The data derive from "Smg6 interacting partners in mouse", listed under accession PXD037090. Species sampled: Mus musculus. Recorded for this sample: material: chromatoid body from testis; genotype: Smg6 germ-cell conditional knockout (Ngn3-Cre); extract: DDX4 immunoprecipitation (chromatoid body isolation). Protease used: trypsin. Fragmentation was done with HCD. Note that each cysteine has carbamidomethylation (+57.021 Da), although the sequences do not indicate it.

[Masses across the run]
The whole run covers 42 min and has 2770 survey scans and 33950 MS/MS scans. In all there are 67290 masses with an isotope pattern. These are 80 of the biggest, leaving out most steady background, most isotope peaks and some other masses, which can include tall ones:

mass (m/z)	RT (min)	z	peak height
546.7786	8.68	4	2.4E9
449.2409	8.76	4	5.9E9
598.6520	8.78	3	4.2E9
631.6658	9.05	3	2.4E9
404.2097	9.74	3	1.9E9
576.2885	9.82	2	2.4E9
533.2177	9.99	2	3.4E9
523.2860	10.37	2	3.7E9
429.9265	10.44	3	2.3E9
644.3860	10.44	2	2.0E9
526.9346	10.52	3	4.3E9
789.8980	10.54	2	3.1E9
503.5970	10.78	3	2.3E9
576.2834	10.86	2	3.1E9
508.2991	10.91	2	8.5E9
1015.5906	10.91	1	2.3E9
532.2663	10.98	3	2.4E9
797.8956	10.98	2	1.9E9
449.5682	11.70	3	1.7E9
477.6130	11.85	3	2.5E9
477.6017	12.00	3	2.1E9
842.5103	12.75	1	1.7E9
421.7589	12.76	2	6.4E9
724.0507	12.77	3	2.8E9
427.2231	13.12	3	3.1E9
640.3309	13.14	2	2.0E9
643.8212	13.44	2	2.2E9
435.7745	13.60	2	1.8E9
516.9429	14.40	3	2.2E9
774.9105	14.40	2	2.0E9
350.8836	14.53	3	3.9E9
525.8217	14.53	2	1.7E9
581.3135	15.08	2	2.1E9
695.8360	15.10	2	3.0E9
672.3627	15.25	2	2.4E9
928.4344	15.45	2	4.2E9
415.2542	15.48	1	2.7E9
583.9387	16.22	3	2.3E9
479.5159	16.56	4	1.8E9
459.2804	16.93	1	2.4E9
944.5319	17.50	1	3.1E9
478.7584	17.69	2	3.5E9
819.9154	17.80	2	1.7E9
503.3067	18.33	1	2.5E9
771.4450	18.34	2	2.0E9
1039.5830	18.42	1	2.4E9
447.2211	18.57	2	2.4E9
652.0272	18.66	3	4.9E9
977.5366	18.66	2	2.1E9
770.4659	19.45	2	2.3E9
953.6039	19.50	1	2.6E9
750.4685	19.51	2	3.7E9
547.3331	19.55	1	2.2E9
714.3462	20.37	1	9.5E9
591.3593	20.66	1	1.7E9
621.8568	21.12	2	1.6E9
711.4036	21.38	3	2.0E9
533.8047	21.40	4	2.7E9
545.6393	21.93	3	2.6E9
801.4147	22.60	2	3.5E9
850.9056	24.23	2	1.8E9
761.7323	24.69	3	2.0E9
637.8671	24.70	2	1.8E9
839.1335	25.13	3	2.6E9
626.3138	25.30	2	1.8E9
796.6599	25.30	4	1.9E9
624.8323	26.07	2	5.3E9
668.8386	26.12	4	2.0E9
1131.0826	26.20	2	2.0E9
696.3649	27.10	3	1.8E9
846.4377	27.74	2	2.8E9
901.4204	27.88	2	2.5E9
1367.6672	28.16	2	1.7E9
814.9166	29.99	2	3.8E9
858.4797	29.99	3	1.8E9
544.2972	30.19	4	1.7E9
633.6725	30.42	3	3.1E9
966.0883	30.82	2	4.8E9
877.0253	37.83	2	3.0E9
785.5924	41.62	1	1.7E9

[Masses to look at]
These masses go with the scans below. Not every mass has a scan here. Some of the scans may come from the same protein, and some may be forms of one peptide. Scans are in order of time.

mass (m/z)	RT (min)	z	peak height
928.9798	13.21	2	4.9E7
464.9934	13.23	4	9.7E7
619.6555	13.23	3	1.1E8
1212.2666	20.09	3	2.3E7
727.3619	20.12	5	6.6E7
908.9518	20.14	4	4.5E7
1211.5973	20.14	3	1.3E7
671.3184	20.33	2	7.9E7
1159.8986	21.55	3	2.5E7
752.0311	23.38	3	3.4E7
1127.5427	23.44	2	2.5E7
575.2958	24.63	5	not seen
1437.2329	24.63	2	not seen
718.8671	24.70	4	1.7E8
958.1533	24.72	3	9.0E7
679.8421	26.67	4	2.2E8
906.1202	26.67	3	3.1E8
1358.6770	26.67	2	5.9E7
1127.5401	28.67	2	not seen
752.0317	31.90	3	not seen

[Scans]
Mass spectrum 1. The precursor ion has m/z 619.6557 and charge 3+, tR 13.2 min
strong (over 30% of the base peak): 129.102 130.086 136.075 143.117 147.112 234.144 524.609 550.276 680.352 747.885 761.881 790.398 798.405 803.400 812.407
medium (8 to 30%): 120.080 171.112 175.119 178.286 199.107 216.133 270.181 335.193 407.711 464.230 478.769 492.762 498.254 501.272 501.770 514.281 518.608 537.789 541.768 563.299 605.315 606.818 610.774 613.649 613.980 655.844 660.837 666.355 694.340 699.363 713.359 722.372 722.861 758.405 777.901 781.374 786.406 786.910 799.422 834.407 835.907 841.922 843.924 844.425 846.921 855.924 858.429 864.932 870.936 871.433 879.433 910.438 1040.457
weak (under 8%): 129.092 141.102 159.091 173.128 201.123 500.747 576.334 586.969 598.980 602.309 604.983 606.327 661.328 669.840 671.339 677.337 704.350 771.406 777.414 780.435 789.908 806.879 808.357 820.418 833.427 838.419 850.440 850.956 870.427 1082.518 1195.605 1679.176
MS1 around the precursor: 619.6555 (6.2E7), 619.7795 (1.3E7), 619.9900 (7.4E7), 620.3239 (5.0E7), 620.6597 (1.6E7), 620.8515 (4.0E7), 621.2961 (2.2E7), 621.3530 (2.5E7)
Peptide matches:
#1 VADGTVRREDIFYTSK, probability 0.99
Peaks accounted for: 120.080 Imm-F | 129.102 y1-H2O | 130.086 y1-NH3 | 136.075 Imm-Y | 143.117 a2 | 147.112 y1 | 159.091 y3-H2O^2+ | 171.112 b2 | 173.128 int. TV-CO | 201.123 int. TV | 216.133 y2-H2O | 234.144 y2 | 335.193 y3 | 492.762 b9^2+ | 498.254 y4 | 524.609 y13^3+ | 541.768 b10-NH3^2+ | 550.276 b10^2+ | 606.818 b11^2+ | 613.649 p-H2O^3+ | 613.980 p-NH3^3+ | 680.352 b12^2+ | 758.405 y6 | 761.881 b13^2+ | 777.901 y13-NH3^2+ | 786.406 y13^2+ | 786.910 y13^2+ isotope | 803.400 b14-H2O^2+ | 812.407 b14^2+ | 843.924 y14^2+ | 844.425 y14^2+ isotope | 846.921 b15-H2O^2+ | 855.924 b15^2+ | 870.936 y15-NH3^2+ | 871.433 y15-NH3^2+ isotope | 879.433 y15^2+ | 1082.518 b10-NH3 | 1195.605 b11-NH3

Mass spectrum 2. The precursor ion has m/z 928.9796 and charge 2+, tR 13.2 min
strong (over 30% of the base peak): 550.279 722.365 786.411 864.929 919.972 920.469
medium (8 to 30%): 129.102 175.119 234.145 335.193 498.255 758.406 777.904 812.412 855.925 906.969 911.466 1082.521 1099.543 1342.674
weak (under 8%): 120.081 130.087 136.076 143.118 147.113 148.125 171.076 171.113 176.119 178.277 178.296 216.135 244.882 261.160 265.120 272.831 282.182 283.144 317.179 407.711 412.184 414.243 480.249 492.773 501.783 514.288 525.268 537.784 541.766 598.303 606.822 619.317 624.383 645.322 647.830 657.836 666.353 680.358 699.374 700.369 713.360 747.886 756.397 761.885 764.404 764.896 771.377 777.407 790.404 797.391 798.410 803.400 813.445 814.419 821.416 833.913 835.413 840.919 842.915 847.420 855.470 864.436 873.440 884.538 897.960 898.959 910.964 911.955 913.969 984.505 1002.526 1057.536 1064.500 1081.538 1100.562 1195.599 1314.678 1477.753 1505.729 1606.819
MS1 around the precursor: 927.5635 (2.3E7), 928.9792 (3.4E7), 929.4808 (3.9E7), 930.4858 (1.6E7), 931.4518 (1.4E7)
Same neutral mass as scan 1, at another charge and at about the same time. The peaks in common include that scan's b14^2+, b15^2+, y1, y2, y3, y4, y6 and y13^2+.
Peptide matches:
#1 VADGTVRREDIFYTSK, probability 0.99
Peaks accounted for: 120.081 Imm-F | 129.102 y1-H2O | 130.087 y1-NH3 | 136.076 Imm-Y | 143.118 a2 | 147.113 y1 | 171.113 b2 | 216.135 y2-H2O | 234.145 y2 | 261.160 int. IF | 265.120 int. YT | 317.179 y3-H2O | 335.193 y3 | 412.184 int. FYT | 414.243 int. GTVR | 480.249 y4-H2O | 498.255 y4 | 525.268 b6-H2O | 541.766 b10-NH3^2+ | 550.279 b10^2+ | 598.303 b11-NH3^2+ | 606.822 b11^2+ | 645.322 y5 | 657.836 y10^2+ | 680.358 b12^2+ | 699.374 b7 | 758.406 y6 | 761.885 b13^2+ | 777.407 y13-H2O^2+ | 777.904 y13-NH3^2+ | 786.411 y13^2+ | 803.400 b14-H2O^2+ | 812.412 b14^2+ | 835.413 y14-NH3^2+ | 847.420 b15-NH3^2+ | 855.470 b8 | 855.925 b15^2+ | 873.440 y7 | 919.972 p-H2O^2+ | 920.469 p-NH3^2+ | 1081.538 b10-H2O | 1082.521 b10-NH3 | 1099.543 b10 | 1195.599 b11-NH3 | 1314.678 y10 | 1342.674 b12-NH3 | 1505.729 b13-NH3

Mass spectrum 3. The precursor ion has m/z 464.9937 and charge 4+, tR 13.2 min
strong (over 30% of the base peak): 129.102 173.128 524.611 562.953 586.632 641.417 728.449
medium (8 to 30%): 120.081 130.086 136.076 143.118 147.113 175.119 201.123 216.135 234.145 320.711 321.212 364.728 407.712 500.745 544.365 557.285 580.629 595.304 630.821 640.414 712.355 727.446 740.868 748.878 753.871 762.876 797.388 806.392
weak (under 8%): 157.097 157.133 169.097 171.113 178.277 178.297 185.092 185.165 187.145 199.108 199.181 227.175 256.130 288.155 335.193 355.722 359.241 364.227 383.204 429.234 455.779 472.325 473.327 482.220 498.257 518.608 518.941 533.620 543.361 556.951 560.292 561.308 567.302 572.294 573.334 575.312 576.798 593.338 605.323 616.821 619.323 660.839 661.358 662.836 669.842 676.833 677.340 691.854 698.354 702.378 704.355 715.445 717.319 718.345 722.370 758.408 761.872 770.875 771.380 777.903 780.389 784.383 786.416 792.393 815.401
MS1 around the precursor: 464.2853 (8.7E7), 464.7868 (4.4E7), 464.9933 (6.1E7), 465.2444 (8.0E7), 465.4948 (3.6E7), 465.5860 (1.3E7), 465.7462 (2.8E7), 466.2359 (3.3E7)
The same neutral mass as scan 1, at another charge and at about the same time. Recurring here: scan 1's b2, y1, y2, y3, y4, y6, y13^2+ and y13^3+.
Peptide matches:
#1 VADGTVRREDIFYTSK, probability 0.99
Peaks accounted for: 120.081 Imm-F | 129.102 y1-H2O | 130.086 y1-NH3 | 136.076 Imm-Y | 143.118 a2 | 147.113 y1 | 171.113 b2 | 216.135 y2-H2O | 234.145 y2 | 335.193 y3 | 498.257 y4 | 524.611 y13^3+ | 562.953 y14^3+ | 586.632 y15^3+ | 758.408 y6 | 777.903 y13-NH3^2+ | 786.416 y13^2+
Probably co-isolated: TVSPALIAR [z=2] - 175.119 y1 | 201.123 b2 | 288.155 b3 | 359.241 y3 | 472.325 y4 | 543.361 y5 | 640.414 y6 | 727.446 y7

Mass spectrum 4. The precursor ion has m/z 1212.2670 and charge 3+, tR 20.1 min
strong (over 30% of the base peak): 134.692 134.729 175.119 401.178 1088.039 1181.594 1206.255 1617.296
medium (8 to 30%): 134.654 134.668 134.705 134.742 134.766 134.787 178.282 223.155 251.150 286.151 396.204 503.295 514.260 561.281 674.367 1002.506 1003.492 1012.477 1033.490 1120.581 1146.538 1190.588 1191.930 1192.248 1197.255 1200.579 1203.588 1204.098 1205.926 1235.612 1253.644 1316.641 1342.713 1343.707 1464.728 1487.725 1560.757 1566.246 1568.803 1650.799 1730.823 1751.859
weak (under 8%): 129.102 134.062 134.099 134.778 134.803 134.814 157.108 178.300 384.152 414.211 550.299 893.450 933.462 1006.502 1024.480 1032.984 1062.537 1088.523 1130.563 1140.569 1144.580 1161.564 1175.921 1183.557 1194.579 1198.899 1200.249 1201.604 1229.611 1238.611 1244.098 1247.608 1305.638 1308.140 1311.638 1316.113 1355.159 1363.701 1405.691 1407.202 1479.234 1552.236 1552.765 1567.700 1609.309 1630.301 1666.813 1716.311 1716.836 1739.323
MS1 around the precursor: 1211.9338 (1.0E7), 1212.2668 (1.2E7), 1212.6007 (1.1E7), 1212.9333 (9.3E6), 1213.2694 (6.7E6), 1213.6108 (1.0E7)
Peptide matches:
#1 REDIFYTSKLPCTCHRPELVQPCLEQSLR selected as M+2, probability 0.85
Peaks accounted for: 157.108 y1-H2O | 175.119 y1 | 286.151 b2 | 384.152 b3-NH3 | 401.178 b3 | 503.295 y4 | 514.260 b4 | 1002.506 y8 | 1012.477 b8 | 1024.480 b16-NH3^2+ | 1032.984 b16^2+ | 1033.490 b16^2+ isotope | 1130.563 y9 | 1140.569 b9 | 1190.588 y19^2+ | 1205.926 p-NH3^3+ | 1206.255 p-NH3^3+ isotope | 1229.611 y10 | 1238.611 y20-NH3^2+ | 1253.644 b10 | 1342.713 y11 | 1343.707 y11 isotope | 1568.803 y13

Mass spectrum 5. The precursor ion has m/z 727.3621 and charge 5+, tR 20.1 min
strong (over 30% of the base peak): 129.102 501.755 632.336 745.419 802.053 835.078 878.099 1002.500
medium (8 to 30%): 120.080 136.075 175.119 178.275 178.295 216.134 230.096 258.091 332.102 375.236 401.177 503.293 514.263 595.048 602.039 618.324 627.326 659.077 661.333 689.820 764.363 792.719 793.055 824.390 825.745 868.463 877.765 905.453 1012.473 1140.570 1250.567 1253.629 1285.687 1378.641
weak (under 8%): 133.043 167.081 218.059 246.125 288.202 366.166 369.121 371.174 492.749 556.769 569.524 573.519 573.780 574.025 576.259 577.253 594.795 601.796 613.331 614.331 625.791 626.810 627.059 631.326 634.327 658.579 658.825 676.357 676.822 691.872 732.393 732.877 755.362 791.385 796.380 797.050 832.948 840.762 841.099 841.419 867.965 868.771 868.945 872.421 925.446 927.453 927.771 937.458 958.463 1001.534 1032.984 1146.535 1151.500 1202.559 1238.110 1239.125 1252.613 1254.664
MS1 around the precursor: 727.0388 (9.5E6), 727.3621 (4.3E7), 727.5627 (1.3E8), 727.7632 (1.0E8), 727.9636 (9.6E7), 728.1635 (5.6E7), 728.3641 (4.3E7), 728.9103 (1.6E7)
Peptide matches:
#1 REDIFYTSKLPCTCHRPELVQPCLEQSLR, probability 0.99
Peaks accounted for: 120.080 Imm-F | 133.043 Imm-C(cam) | 136.075 Imm-Y | 175.119 y1 | 216.134 int. SK | 230.096 int. PC-CO | 258.091 int. PC | 288.202 y2 | 371.174 int. LPC | 375.236 y3 | 401.177 b3 | 492.749 y8-H2O^2+ | 501.755 y8^2+ | 503.293 y4 | 514.263 b4 | 556.769 y9-H2O^2+ | 614.331 y5-H2O | 618.324 b10-H2O^2+ | 627.326 b10^2+ | 632.336 y5 | 661.333 b5 | 745.419 y6 | 764.363 b18^3+ | 802.053 b19^3+ | 824.390 b6 | 835.078 b20^3+ | 877.765 b21^3+ | 878.099 b21^3+ isotope | 905.453 y7 | 925.446 b7 | 1002.500 y8 | 1012.473 b8 | 1032.984 b16^2+ | 1140.570 b9 | 1202.559 b19^2+ | 1238.110 y20-H2O^2+

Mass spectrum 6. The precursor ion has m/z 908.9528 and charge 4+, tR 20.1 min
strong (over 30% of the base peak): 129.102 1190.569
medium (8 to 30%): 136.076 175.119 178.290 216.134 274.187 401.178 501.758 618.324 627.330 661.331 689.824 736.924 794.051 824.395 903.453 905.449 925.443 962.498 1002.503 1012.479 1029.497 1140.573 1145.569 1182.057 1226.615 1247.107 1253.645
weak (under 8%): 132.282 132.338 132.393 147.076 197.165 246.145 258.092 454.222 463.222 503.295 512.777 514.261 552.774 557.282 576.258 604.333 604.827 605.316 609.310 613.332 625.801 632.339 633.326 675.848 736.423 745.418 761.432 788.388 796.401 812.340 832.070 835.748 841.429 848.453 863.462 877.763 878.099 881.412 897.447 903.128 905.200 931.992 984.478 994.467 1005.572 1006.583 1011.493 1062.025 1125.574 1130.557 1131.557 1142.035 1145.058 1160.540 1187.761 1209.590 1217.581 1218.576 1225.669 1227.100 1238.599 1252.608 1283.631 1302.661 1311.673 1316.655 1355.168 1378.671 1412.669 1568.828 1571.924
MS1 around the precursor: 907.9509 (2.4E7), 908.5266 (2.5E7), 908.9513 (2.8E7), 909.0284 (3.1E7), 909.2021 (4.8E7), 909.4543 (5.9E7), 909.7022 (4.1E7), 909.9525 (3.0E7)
Same neutral mass as scan 5, in a different charge state and at about the same time. Recurring here: that scan's b21^3+, y1, y4, y5, y6, y7, y8 and y8^2+.
Peptide matches:
#1 REDIFYTSKLPCTCHRPELVQPCLEQSLR, probability 0.99
Peaks accounted for: 136.076 Imm-Y | 175.119 y1 | 216.134 int. SK | 258.092 int. PC | 401.178 b3 | 454.222 b7-H2O^2+ | 463.222 b7^2+ | 501.758 y8^2+ | 503.295 y4 | 514.261 b4 | 618.324 b10-H2O^2+ | 627.330 b10^2+ | 632.339 y5 | 661.331 b5 | 675.848 b11^2+ | 745.418 y6 | 794.051 y19^3+ | 796.401 a6 | 824.395 b6 | 877.763 b21^3+ | 878.099 b21^3+ isotope | 897.447 a7 | 903.453 y22^3+ | 905.449 y7 | 925.443 b7 | 984.478 y8-H2O | 994.467 b8-H2O | 1002.503 y8 | 1011.493 y16^2+ | 1012.479 b8 | 1062.025 y17^2+ | 1130.557 y9 | 1131.557 y9 isotope | 1140.573 b9 | 1142.035 y18^2+ | 1182.057 y19-NH3^2+ | 1190.569 y19^2+ | 1238.599 y20-NH3^2+ | 1247.107 y20^2+ | 1253.645 b10 | 1302.661 y21-NH3^2+ | 1568.828 y13

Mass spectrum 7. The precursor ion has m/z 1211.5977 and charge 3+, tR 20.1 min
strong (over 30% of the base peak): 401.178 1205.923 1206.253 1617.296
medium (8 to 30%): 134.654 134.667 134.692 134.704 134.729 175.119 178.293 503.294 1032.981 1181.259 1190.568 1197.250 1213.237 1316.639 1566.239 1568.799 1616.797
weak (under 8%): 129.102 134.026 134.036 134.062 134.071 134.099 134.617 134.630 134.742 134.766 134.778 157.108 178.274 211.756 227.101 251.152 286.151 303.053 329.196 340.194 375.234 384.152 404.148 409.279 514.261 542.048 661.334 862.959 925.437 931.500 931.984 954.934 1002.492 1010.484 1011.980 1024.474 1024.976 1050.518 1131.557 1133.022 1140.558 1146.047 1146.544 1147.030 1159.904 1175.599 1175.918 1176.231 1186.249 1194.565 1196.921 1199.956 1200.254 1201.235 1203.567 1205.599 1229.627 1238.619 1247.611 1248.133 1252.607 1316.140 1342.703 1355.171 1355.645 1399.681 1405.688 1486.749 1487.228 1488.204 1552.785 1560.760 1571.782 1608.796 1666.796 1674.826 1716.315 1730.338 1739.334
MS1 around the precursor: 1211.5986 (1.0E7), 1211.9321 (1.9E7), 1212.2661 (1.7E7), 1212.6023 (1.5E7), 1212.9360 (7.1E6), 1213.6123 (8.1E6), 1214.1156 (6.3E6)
The same neutral mass as scan 5, in a different charge state and at about the same time. Shared peaks include scan 5's b5, b7, b9, b16^2+, y1, y3, y4 and y8.
Peptide matches:
#1 REDIFYTSKLPCTCHRPELVQPCLEQSLR, probability 0.99
Peaks accounted for: 157.108 y1-H2O | 175.119 y1 | 286.151 b2 | 375.234 y3 | 384.152 b3-NH3 | 401.178 b3 | 503.294 y4 | 514.261 b4 | 661.334 b5 | 862.959 y14^2+ | 925.437 b7 | 931.500 y15^2+ | 954.934 b15^2+ | 1002.492 y8 | 1024.474 b16-NH3^2+ | 1024.976 b16-NH3^2+ isotope | 1032.981 b16^2+ | 1133.022 y18-H2O^2+ | 1140.558 b9 | 1146.047 b18^2+ | 1146.544 b18^2+ isotope | 1190.568 y19^2+ | 1205.599 p-H2O^3+ | 1205.923 p-NH3^3+ | 1206.253 p-NH3^3+ isotope | 1229.627 y10 | 1238.619 y20-NH3^2+ | 1316.140 b21^2+ | 1316.639 b21^2+ isotope | 1342.703 y11 | 1355.645 b22-H2O^2+ | 1486.749 y24^2+ | 1568.799 y13 | 1616.797 y26^2+ | 1617.296 y26^2+ isotope | 1730.338 y28-NH3^2+

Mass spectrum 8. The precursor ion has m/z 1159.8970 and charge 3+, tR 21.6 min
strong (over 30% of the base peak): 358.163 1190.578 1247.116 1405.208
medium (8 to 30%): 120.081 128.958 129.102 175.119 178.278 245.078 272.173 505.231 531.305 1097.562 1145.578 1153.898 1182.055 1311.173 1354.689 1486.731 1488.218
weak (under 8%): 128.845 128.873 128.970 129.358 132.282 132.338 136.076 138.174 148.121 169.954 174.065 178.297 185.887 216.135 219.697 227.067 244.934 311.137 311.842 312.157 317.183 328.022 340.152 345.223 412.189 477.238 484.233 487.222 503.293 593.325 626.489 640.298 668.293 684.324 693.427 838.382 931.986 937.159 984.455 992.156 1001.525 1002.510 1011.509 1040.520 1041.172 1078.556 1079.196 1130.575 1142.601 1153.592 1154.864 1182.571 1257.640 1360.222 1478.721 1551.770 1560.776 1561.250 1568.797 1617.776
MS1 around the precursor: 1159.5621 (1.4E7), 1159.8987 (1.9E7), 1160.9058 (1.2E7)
Peptide matches:
#1 EDIFYTSKLPCTCHRPELVQPCLEQSLR selected as M+1, probability 0.99
Peaks accounted for: 120.081 Imm-F | 136.076 Imm-Y | 175.119 y1 | 216.135 int. SK | 227.067 b2-H2O | 245.078 b2 | 317.183 int. TSK | 340.152 b3-H2O | 358.163 b3 | 412.189 int. FYT | 477.238 a4 | 484.233 b8-NH3^2+ | 487.222 b4-H2O | 503.293 y4 | 505.231 b4 | 640.298 a5 | 668.293 b5 | 984.455 b8 | 1002.510 y8 | 1011.509 y16^2+ | 1040.520 y25^3+ | 1097.562 b9 | 1130.575 y9 | 1153.898 p-NH3^3+ | 1182.055 y19-NH3^2+ | 1190.578 y19^2+ | 1247.116 y20^2+ | 1311.173 y21^2+ | 1354.689 y22^2+ | 1405.208 y23^2+ | 1478.721 b24-H2O^2+ | 1486.731 y24^2+ | 1551.770 y13-NH3 | 1568.797 y13

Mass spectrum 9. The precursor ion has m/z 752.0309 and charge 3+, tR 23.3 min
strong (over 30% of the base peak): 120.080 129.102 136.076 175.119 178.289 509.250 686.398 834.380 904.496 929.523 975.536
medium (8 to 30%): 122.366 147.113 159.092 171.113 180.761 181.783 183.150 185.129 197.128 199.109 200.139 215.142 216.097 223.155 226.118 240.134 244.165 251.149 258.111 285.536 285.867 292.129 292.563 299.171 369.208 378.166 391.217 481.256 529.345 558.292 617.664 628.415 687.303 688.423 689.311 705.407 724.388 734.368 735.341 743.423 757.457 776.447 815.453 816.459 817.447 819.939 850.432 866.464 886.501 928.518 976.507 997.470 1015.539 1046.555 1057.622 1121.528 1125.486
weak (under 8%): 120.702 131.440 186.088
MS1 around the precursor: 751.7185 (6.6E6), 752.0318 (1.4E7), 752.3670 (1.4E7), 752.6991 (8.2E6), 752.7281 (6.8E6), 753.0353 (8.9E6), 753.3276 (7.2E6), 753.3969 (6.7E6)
Peptide matches:
#1 HIDSAYFYQNEEEVGLAIR, probability 0.99
Peaks accounted for: 120.080 Imm-F | 136.076 Imm-Y | 175.119 y1 | 223.155 a2 | 251.149 b2 | 529.345 y5 | 628.415 y6 | 687.303 b6 | 757.457 y7 | 834.380 b7 | 886.501 y8 | 1015.539 y9 | 1125.486 b9

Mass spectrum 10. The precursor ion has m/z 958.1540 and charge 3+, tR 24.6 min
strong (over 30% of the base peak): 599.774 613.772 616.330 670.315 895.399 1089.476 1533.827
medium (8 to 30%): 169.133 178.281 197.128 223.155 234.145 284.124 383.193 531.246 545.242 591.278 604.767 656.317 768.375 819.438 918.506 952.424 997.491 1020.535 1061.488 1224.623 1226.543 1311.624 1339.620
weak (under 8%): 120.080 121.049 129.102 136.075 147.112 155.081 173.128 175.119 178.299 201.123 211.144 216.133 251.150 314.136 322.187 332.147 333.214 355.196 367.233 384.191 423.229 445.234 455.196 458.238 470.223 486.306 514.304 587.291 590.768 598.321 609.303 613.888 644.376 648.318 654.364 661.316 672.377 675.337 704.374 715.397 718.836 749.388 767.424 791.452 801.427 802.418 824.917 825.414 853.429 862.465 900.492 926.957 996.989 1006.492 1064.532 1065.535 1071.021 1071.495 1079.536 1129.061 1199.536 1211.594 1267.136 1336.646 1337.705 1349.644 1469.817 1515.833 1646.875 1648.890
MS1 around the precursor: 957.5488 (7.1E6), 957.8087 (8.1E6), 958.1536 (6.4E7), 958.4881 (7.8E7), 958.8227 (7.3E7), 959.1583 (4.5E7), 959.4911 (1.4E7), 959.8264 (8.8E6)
Peptide matches:
#1 RYMELSDGHHIPVLGFGTFVPGEVSK, probability 0.99
Peaks accounted for: 120.080 Imm-F | 129.102 y1-H2O | 136.075 Imm-Y | 147.112 y1 | 155.081 int. PG | 169.133 int. PV-CO | 173.128 int. LS-CO | 197.128 int. PV | 201.123 int. LS | 211.144 int. IP | 216.133 y2-H2O | 223.155 int. HI-CO | 234.145 y2 | 251.150 int. HI | 284.124 int. PGE | 332.147 int. GHH | 333.214 y3 | 367.233 int. PVLG | 383.193 int. VPGE | 423.229 y8-NH3^2+ | 445.234 y4-NH3 | 470.223 int. PGEVS | 514.304 int. PVLGF | 545.242 b9^2+ | 598.321 y6-H2O | 604.767 b10-H2O^2+ | 613.772 b10^2+ | 616.330 y6 | 661.316 b11-H2O^2+ | 670.315 b11^2+ | 715.397 y7 | 718.836 b12^2+ | 767.424 y15^2+ | 768.375 b13^2+ | 824.917 b14^2+ | 825.414 b14^2+ isotope | 853.429 b15^2+ | 862.465 y8 | 895.399 b7 | 926.957 b16^2+ | 952.424 b8 | 996.989 b18-H2O^2+ | 997.491 b18-NH3^2+ | 1020.535 y10 | 1061.488 a9 | 1071.021 b19-NH3^2+ | 1079.536 b19^2+ | 1089.476 b9 | 1129.061 b20^2+ | 1224.623 y12 | 1226.543 b10 | 1311.624 a11 | 1337.705 y13 | 1339.620 b11 | 1515.833 y15-H2O | 1533.827 y15

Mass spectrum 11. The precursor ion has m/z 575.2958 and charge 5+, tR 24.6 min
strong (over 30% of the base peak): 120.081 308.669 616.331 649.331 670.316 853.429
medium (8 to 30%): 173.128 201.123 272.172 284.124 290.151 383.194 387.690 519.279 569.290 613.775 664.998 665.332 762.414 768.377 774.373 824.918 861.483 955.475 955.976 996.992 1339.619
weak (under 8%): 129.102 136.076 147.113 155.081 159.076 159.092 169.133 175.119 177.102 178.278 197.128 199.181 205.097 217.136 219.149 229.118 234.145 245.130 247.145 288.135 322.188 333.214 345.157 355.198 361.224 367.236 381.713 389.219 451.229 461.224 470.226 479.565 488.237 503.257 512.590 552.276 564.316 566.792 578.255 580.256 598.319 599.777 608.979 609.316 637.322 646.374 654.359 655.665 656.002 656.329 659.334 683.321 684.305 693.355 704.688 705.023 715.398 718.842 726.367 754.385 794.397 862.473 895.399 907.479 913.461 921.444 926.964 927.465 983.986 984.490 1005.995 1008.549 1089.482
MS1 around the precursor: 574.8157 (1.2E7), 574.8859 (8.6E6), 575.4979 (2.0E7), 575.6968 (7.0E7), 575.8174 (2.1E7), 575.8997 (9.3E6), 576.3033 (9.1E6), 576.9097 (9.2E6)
The same neutral mass as scan 10, at another charge and at about the same time. Shared peaks include scan 10's b15^2+, b16^2+, y1, y2, y3, y6, y7 and y8.
Peptide matches:
#1 RYMELSDGHHIPVLGFGTFVPGEVSK, probability 0.99
Peaks accounted for: 120.081 Imm-F | 129.102 y1-H2O | 136.076 Imm-Y | 147.113 y1 | 155.081 int. PG | 159.076 int. GT | 169.133 int. PV-CO | 173.128 int. LS-CO | 177.102 int. GF-CO | 197.128 int. PV | 201.123 int. LS | 205.097 int. GF | 219.149 int. FV-CO | 229.118 int. EV | 234.145 y2 | 247.145 int. FV | 284.124 int. PGE | 308.669 y6^2+ | 333.214 y3 | 367.236 int. PVLG | 383.194 int. VPGE | 470.226 int. PGEVS | 479.565 b12^3+ | 512.590 b13^3+ | 519.279 y5 | 569.290 b15^3+ | 580.256 b4 | 598.319 y6-H2O | 613.775 b10^2+ | 616.331 y6 | 637.322 b17^3+ | 670.316 b11^2+ | 715.398 y7 | 718.842 b12^2+ | 768.377 b13^2+ | 824.918 b14^2+ | 853.429 b15^2+ | 862.473 y8 | 895.399 b7 | 926.964 b16^2+ | 927.465 b16^2+ isotope | 955.475 b17^2+ | 955.976 b17^2+ isotope | 996.992 b18-H2O^2+ | 1005.995 b18^2+ | 1089.482 b9 | 1339.619 b11

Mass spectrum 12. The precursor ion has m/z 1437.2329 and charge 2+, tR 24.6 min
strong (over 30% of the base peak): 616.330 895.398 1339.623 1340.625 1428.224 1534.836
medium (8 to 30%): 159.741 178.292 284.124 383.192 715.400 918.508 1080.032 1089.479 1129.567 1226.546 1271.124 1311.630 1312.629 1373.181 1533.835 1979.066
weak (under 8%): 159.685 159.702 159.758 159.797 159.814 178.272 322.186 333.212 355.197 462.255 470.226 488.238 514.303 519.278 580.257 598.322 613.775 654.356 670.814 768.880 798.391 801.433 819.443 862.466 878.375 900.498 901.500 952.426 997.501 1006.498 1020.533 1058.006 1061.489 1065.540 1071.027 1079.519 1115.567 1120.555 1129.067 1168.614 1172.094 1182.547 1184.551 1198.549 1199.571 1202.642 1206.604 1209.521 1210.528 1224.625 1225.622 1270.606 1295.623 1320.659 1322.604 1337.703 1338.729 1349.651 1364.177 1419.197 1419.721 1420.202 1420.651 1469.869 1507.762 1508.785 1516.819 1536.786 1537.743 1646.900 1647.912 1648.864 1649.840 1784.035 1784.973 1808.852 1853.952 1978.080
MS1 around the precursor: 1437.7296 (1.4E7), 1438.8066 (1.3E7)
Peptide matches:
#1 RYMELSDGHHIPVLGFGTFVPGEVSK selected as M+1, probability 0.99
Peaks accounted for: 284.124 int. PGE | 333.212 y3 | 383.192 int. VPGE | 462.255 y4 | 470.226 int. PGEVS | 514.303 int. PVLGF | 519.278 y5 | 580.257 b4 | 598.322 y6-H2O | 616.330 y6 | 715.400 y7 | 862.466 y8 | 878.375 b7-NH3 | 895.398 b7 | 952.426 b8 | 997.501 b18-NH3^2+ | 1020.533 y10 | 1061.489 a9 | 1071.027 b19-NH3^2+ | 1079.519 b19^2+ | 1089.479 b9 | 1120.555 b20-NH3^2+ | 1129.067 b20^2+ | 1129.567 b20^2+ isotope | 1198.549 a10 | 1206.604 y12-H2O | 1209.521 b10-NH3 | 1210.528 b10-NH3 isotope | 1224.625 y12 | 1225.622 y12 isotope | 1226.546 b10 | 1270.606 b23^2+ | 1311.630 b24-NH3^2+ | 1322.604 b11-NH3 | 1337.703 y13 | 1339.623 b11 | 1340.625 b11 isotope | 1349.651 y25-H2O^2+ | 1428.224 p-NH3^2+ | 1516.819 y15-NH3 | 1533.835 y15 | 1534.836 y15 isotope | 1646.900 y16 | 1647.912 y16 isotope | 1978.080 y19

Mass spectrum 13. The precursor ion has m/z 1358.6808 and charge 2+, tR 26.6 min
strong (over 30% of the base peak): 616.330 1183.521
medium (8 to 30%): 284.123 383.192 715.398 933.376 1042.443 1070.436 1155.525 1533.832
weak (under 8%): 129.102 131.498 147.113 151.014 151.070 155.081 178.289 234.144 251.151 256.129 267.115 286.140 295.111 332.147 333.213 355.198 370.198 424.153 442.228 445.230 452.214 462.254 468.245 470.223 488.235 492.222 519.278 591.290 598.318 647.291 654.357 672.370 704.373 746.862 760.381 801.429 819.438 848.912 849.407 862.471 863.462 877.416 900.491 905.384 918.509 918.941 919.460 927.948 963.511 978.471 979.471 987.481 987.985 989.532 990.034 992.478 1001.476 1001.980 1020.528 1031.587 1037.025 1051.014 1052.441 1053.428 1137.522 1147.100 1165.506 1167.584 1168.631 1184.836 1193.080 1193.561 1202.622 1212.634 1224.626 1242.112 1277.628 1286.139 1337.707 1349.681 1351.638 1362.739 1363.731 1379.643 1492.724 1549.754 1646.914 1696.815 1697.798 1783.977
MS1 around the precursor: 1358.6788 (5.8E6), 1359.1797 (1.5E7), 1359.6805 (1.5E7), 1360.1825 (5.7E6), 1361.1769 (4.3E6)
Compared with scan 10, this peptide measures about 156.09 Da lighter. Shared peaks include scan 10's y3, y6, y7, y8, y10, y12, y13 and y15. Shifted by that mass, divided by the ion's charge: that scan's b9 to 933.376 (b8 here), b10 to 1070.436 (b9 here), b11 to 1183.521 (b10 here), b14^2+ to 746.862 (b13^2+ here), b16^2+ to 848.912 (b15^2+ here).
Peptide matches:
#1 YMELSDGHHIPVLGFGTFVPGEVSK, probability 0.99
Peaks accounted for: 129.102 y1-H2O | 147.113 y1 | 155.081 int. PG | 234.144 y2 | 251.151 int. HI | 267.115 a2 | 284.123 int. PGE | 286.140 int. GEV | 295.111 b2 | 332.147 int. GHH | 333.213 y3 | 383.192 int. VPGE | 424.153 b3 | 445.230 y4-NH3 | 462.254 y4 | 470.223 int. PGEVS | 519.278 y5 | 598.318 y6-H2O | 616.330 y6 | 715.398 y7 | 746.862 b13^2+ | 848.912 b15^2+ | 849.407 b15^2+ isotope | 862.471 y8 | 877.416 b16^2+ | 905.384 a8 | 918.941 b17-H2O^2+ | 927.948 b17^2+ | 933.376 b8 | 963.511 y9 | 989.532 y19^2+ | 990.034 y19^2+ isotope | 992.478 b18-H2O^2+ | 1001.476 b18^2+ | 1001.980 b18^2+ isotope | 1020.528 y10 | 1042.443 a9 | 1051.014 b19^2+ | 1070.436 b9 | 1147.100 y22^2+ | 1155.525 a10 | 1165.506 b10-H2O | 1183.521 b10 | 1202.622 y23-H2O^2+ | 1224.626 y12 | 1242.112 b23^2+ | 1337.707 y13 | 1349.681 p-H2O^2+ | 1351.638 a12 | 1379.643 b12 | 1492.724 b13 | 1533.832 y15 | 1549.754 b14 | 1646.914 y16 | 1696.815 b15 | 1783.977 y17

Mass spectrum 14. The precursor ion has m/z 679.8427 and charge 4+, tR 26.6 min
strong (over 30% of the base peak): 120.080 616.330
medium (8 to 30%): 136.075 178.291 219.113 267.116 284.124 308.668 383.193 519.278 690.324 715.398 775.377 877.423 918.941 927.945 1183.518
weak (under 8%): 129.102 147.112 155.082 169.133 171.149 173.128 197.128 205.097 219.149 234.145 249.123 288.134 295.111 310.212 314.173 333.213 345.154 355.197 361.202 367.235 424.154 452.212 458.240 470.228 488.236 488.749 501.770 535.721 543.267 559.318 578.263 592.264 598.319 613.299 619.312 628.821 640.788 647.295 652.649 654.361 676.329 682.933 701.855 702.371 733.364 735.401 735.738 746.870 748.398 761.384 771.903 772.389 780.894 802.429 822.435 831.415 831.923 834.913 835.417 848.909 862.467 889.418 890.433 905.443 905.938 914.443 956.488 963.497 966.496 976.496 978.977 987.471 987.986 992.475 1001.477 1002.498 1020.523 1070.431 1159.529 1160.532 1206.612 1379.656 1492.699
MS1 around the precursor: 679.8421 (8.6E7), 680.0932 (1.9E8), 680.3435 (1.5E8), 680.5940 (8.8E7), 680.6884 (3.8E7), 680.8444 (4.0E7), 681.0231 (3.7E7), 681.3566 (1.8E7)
The same neutral mass as scan 13, at another charge and at about the same time. The peaks in common include that scan's b18^2+, y1, y2, y3, y5, y6, y7 and y8.
Peptide matches:
#1 YMELSDGHHIPVLGFGTFVPGEVSK, probability 0.99
Peaks accounted for: 120.080 Imm-F | 129.102 y1-H2O | 136.075 Imm-Y | 147.112 y1 | 155.082 int. PG | 169.133 int. PV-CO | 197.128 int. PV | 205.097 int. GF | 234.145 y2 | 249.123 int. TF | 267.116 a2 | 284.124 int. PGE | 295.111 b2 | 308.668 y6^2+ | 310.212 int. IPV | 333.213 y3 | 367.235 int. PVLG | 383.193 int. VPGE | 424.154 b3 | 470.228 int. PGEVS | 501.770 y10-H2O^2+ | 519.278 y5 | 535.721 b9^2+ | 592.264 b10^2+ | 598.319 y6-H2O | 616.330 y6 | 640.788 b11^2+ | 690.324 b12^2+ | 715.398 y7 | 733.364 b20^3+ | 746.870 b13^2+ | 775.377 b14^2+ | 848.909 b15^2+ | 862.467 y8 | 877.423 b16^2+ | 918.941 b17-H2O^2+ | 927.945 b17^2+ | 992.475 b18-H2O^2+ | 1001.477 b18^2+ | 1070.431 b9 | 1183.518 b10 | 1206.612 y12-H2O

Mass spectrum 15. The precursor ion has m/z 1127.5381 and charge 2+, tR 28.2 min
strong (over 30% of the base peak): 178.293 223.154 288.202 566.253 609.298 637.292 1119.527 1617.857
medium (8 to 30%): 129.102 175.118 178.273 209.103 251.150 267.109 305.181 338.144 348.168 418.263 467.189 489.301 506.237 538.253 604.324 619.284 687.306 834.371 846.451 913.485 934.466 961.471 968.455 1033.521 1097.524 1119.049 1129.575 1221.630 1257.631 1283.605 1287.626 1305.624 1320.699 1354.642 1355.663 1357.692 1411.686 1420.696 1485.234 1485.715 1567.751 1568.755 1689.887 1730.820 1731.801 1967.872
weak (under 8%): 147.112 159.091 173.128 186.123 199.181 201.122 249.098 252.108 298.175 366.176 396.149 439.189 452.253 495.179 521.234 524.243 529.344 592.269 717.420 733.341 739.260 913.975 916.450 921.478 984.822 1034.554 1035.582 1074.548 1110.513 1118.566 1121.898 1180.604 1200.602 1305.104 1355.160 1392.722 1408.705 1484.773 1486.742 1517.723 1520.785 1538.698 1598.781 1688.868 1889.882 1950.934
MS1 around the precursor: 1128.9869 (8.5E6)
Same neutral mass as scan 9, at another charge, but 5 min later. Shared peaks include that scan's b2, b6, b7, y1 and y5.
Peptide matches:
#1 HIDSAYFYQNEEEVGLAIR, probability 0.99
Peaks accounted for: 175.118 y1 | 223.154 a2 | 251.150 b2 | 288.202 y2 | 348.168 b3-H2O | 366.176 b3 | 506.237 b5-H2O | 524.243 b5 | 529.344 y5 | 687.306 b6 | 834.371 b7 | 1129.575 y10 | 1257.631 y11 | 1420.696 y12 | 1567.751 y13 | 1568.755 y13 isotope | 1730.820 y14
Probably co-isolated: VAEEHAPSIVFIDEIDAIGTK [z=2] - 147.112 y1 | 305.181 y3 | 418.263 y4 | 489.301 y5 | 566.253 b5 | 604.324 y6 | 637.292 b6 | 846.451 y8 | 961.471 y9 | 1033.521 b10 | 1221.630 y11 | 1320.699 y12 | 1408.705 b13 | 1617.857 y15

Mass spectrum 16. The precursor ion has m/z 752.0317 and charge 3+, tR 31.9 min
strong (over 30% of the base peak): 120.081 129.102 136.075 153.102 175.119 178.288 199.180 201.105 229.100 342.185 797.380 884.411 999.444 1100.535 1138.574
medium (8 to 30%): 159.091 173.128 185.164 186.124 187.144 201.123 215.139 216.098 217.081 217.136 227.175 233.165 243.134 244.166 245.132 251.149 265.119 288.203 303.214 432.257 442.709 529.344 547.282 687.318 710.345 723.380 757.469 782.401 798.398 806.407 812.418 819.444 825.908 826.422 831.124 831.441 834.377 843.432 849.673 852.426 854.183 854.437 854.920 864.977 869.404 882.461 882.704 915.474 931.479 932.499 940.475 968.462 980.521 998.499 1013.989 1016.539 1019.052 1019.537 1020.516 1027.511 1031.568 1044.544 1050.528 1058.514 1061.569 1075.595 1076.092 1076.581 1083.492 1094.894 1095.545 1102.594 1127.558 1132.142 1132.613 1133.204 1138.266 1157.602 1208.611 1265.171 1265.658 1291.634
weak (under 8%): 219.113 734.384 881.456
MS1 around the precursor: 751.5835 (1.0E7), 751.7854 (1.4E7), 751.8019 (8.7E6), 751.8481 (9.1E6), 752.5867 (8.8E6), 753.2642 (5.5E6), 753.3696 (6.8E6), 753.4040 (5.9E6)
Same precursor as scan 9, but 9 min later. Recurring here: that scan's b2, b6, b7, y1, y5 and y7.
Peptide matches:
#1 HIDSAYFYQNEEEVGLAIR, probability 0.90
Peaks accounted for: 120.081 Imm-F | 136.075 Imm-Y | 175.119 y1 | 251.149 b2 | 288.203 y2 | 529.344 y5 | 687.318 b6 | 757.469 y7 | 834.377 b7 | 998.499 y9-NH3

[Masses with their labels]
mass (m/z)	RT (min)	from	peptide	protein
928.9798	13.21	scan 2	VADGTVRREDIFYTSK	Akr1cl
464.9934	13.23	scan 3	VADGTVRREDIFYTSK	Akr1cl
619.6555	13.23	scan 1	VADGTVRREDIFYTSK	Akr1cl
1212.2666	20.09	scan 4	REDIFYTSKLPCTCHRPELVQPCLEQSLR selected as M+2	Akr1cl
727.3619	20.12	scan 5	REDIFYTSKLPCTCHRPELVQPCLEQSLR	Akr1cl
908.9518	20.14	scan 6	REDIFYTSKLPCTCHRPELVQPCLEQSLR	Akr1cl
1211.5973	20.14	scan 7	REDIFYTSKLPCTCHRPELVQPCLEQSLR	Akr1cl
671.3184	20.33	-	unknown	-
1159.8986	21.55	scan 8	EDIFYTSKLPCTCHRPELVQPCLEQSLR selected as M+1	Akr1cl
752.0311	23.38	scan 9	HIDSAYFYQNEEEVGLAIR	Akr1cl
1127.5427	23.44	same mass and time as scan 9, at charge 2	HIDSAYFYQNEEEVGLAIR	Akr1cl
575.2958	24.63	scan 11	RYMELSDGHHIPVLGFGTFVPGEVSK	Akr1cl
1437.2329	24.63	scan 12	RYMELSDGHHIPVLGFGTFVPGEVSK selected as M+1	Akr1cl
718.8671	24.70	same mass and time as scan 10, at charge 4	RYMELSDGHHIPVLGFGTFVPGEVSK	Akr1cl
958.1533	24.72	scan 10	RYMELSDGHHIPVLGFGTFVPGEVSK	Akr1cl
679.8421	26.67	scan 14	YMELSDGHHIPVLGFGTFVPGEVSK	Akr1cl
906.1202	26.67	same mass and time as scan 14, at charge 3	YMELSDGHHIPVLGFGTFVPGEVSK	Akr1cl
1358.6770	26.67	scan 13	YMELSDGHHIPVLGFGTFVPGEVSK	Akr1cl
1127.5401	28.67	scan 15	HIDSAYFYQNEEEVGLAIR	Akr1cl
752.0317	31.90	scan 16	HIDSAYFYQNEEEVGLAIR	Akr1cl

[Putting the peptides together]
- Scans 1, 2, 3, 4, 5, 6, 7, 8, 9, 10, 11, 12, 13, 14, 15 and 16: 6 peptides of Aldo-keto reductase family 1, member C-like (Akr1cl, Q3UXL1). These scans cover residues 5-30, 47-65 and 68-103 of its 322 residues.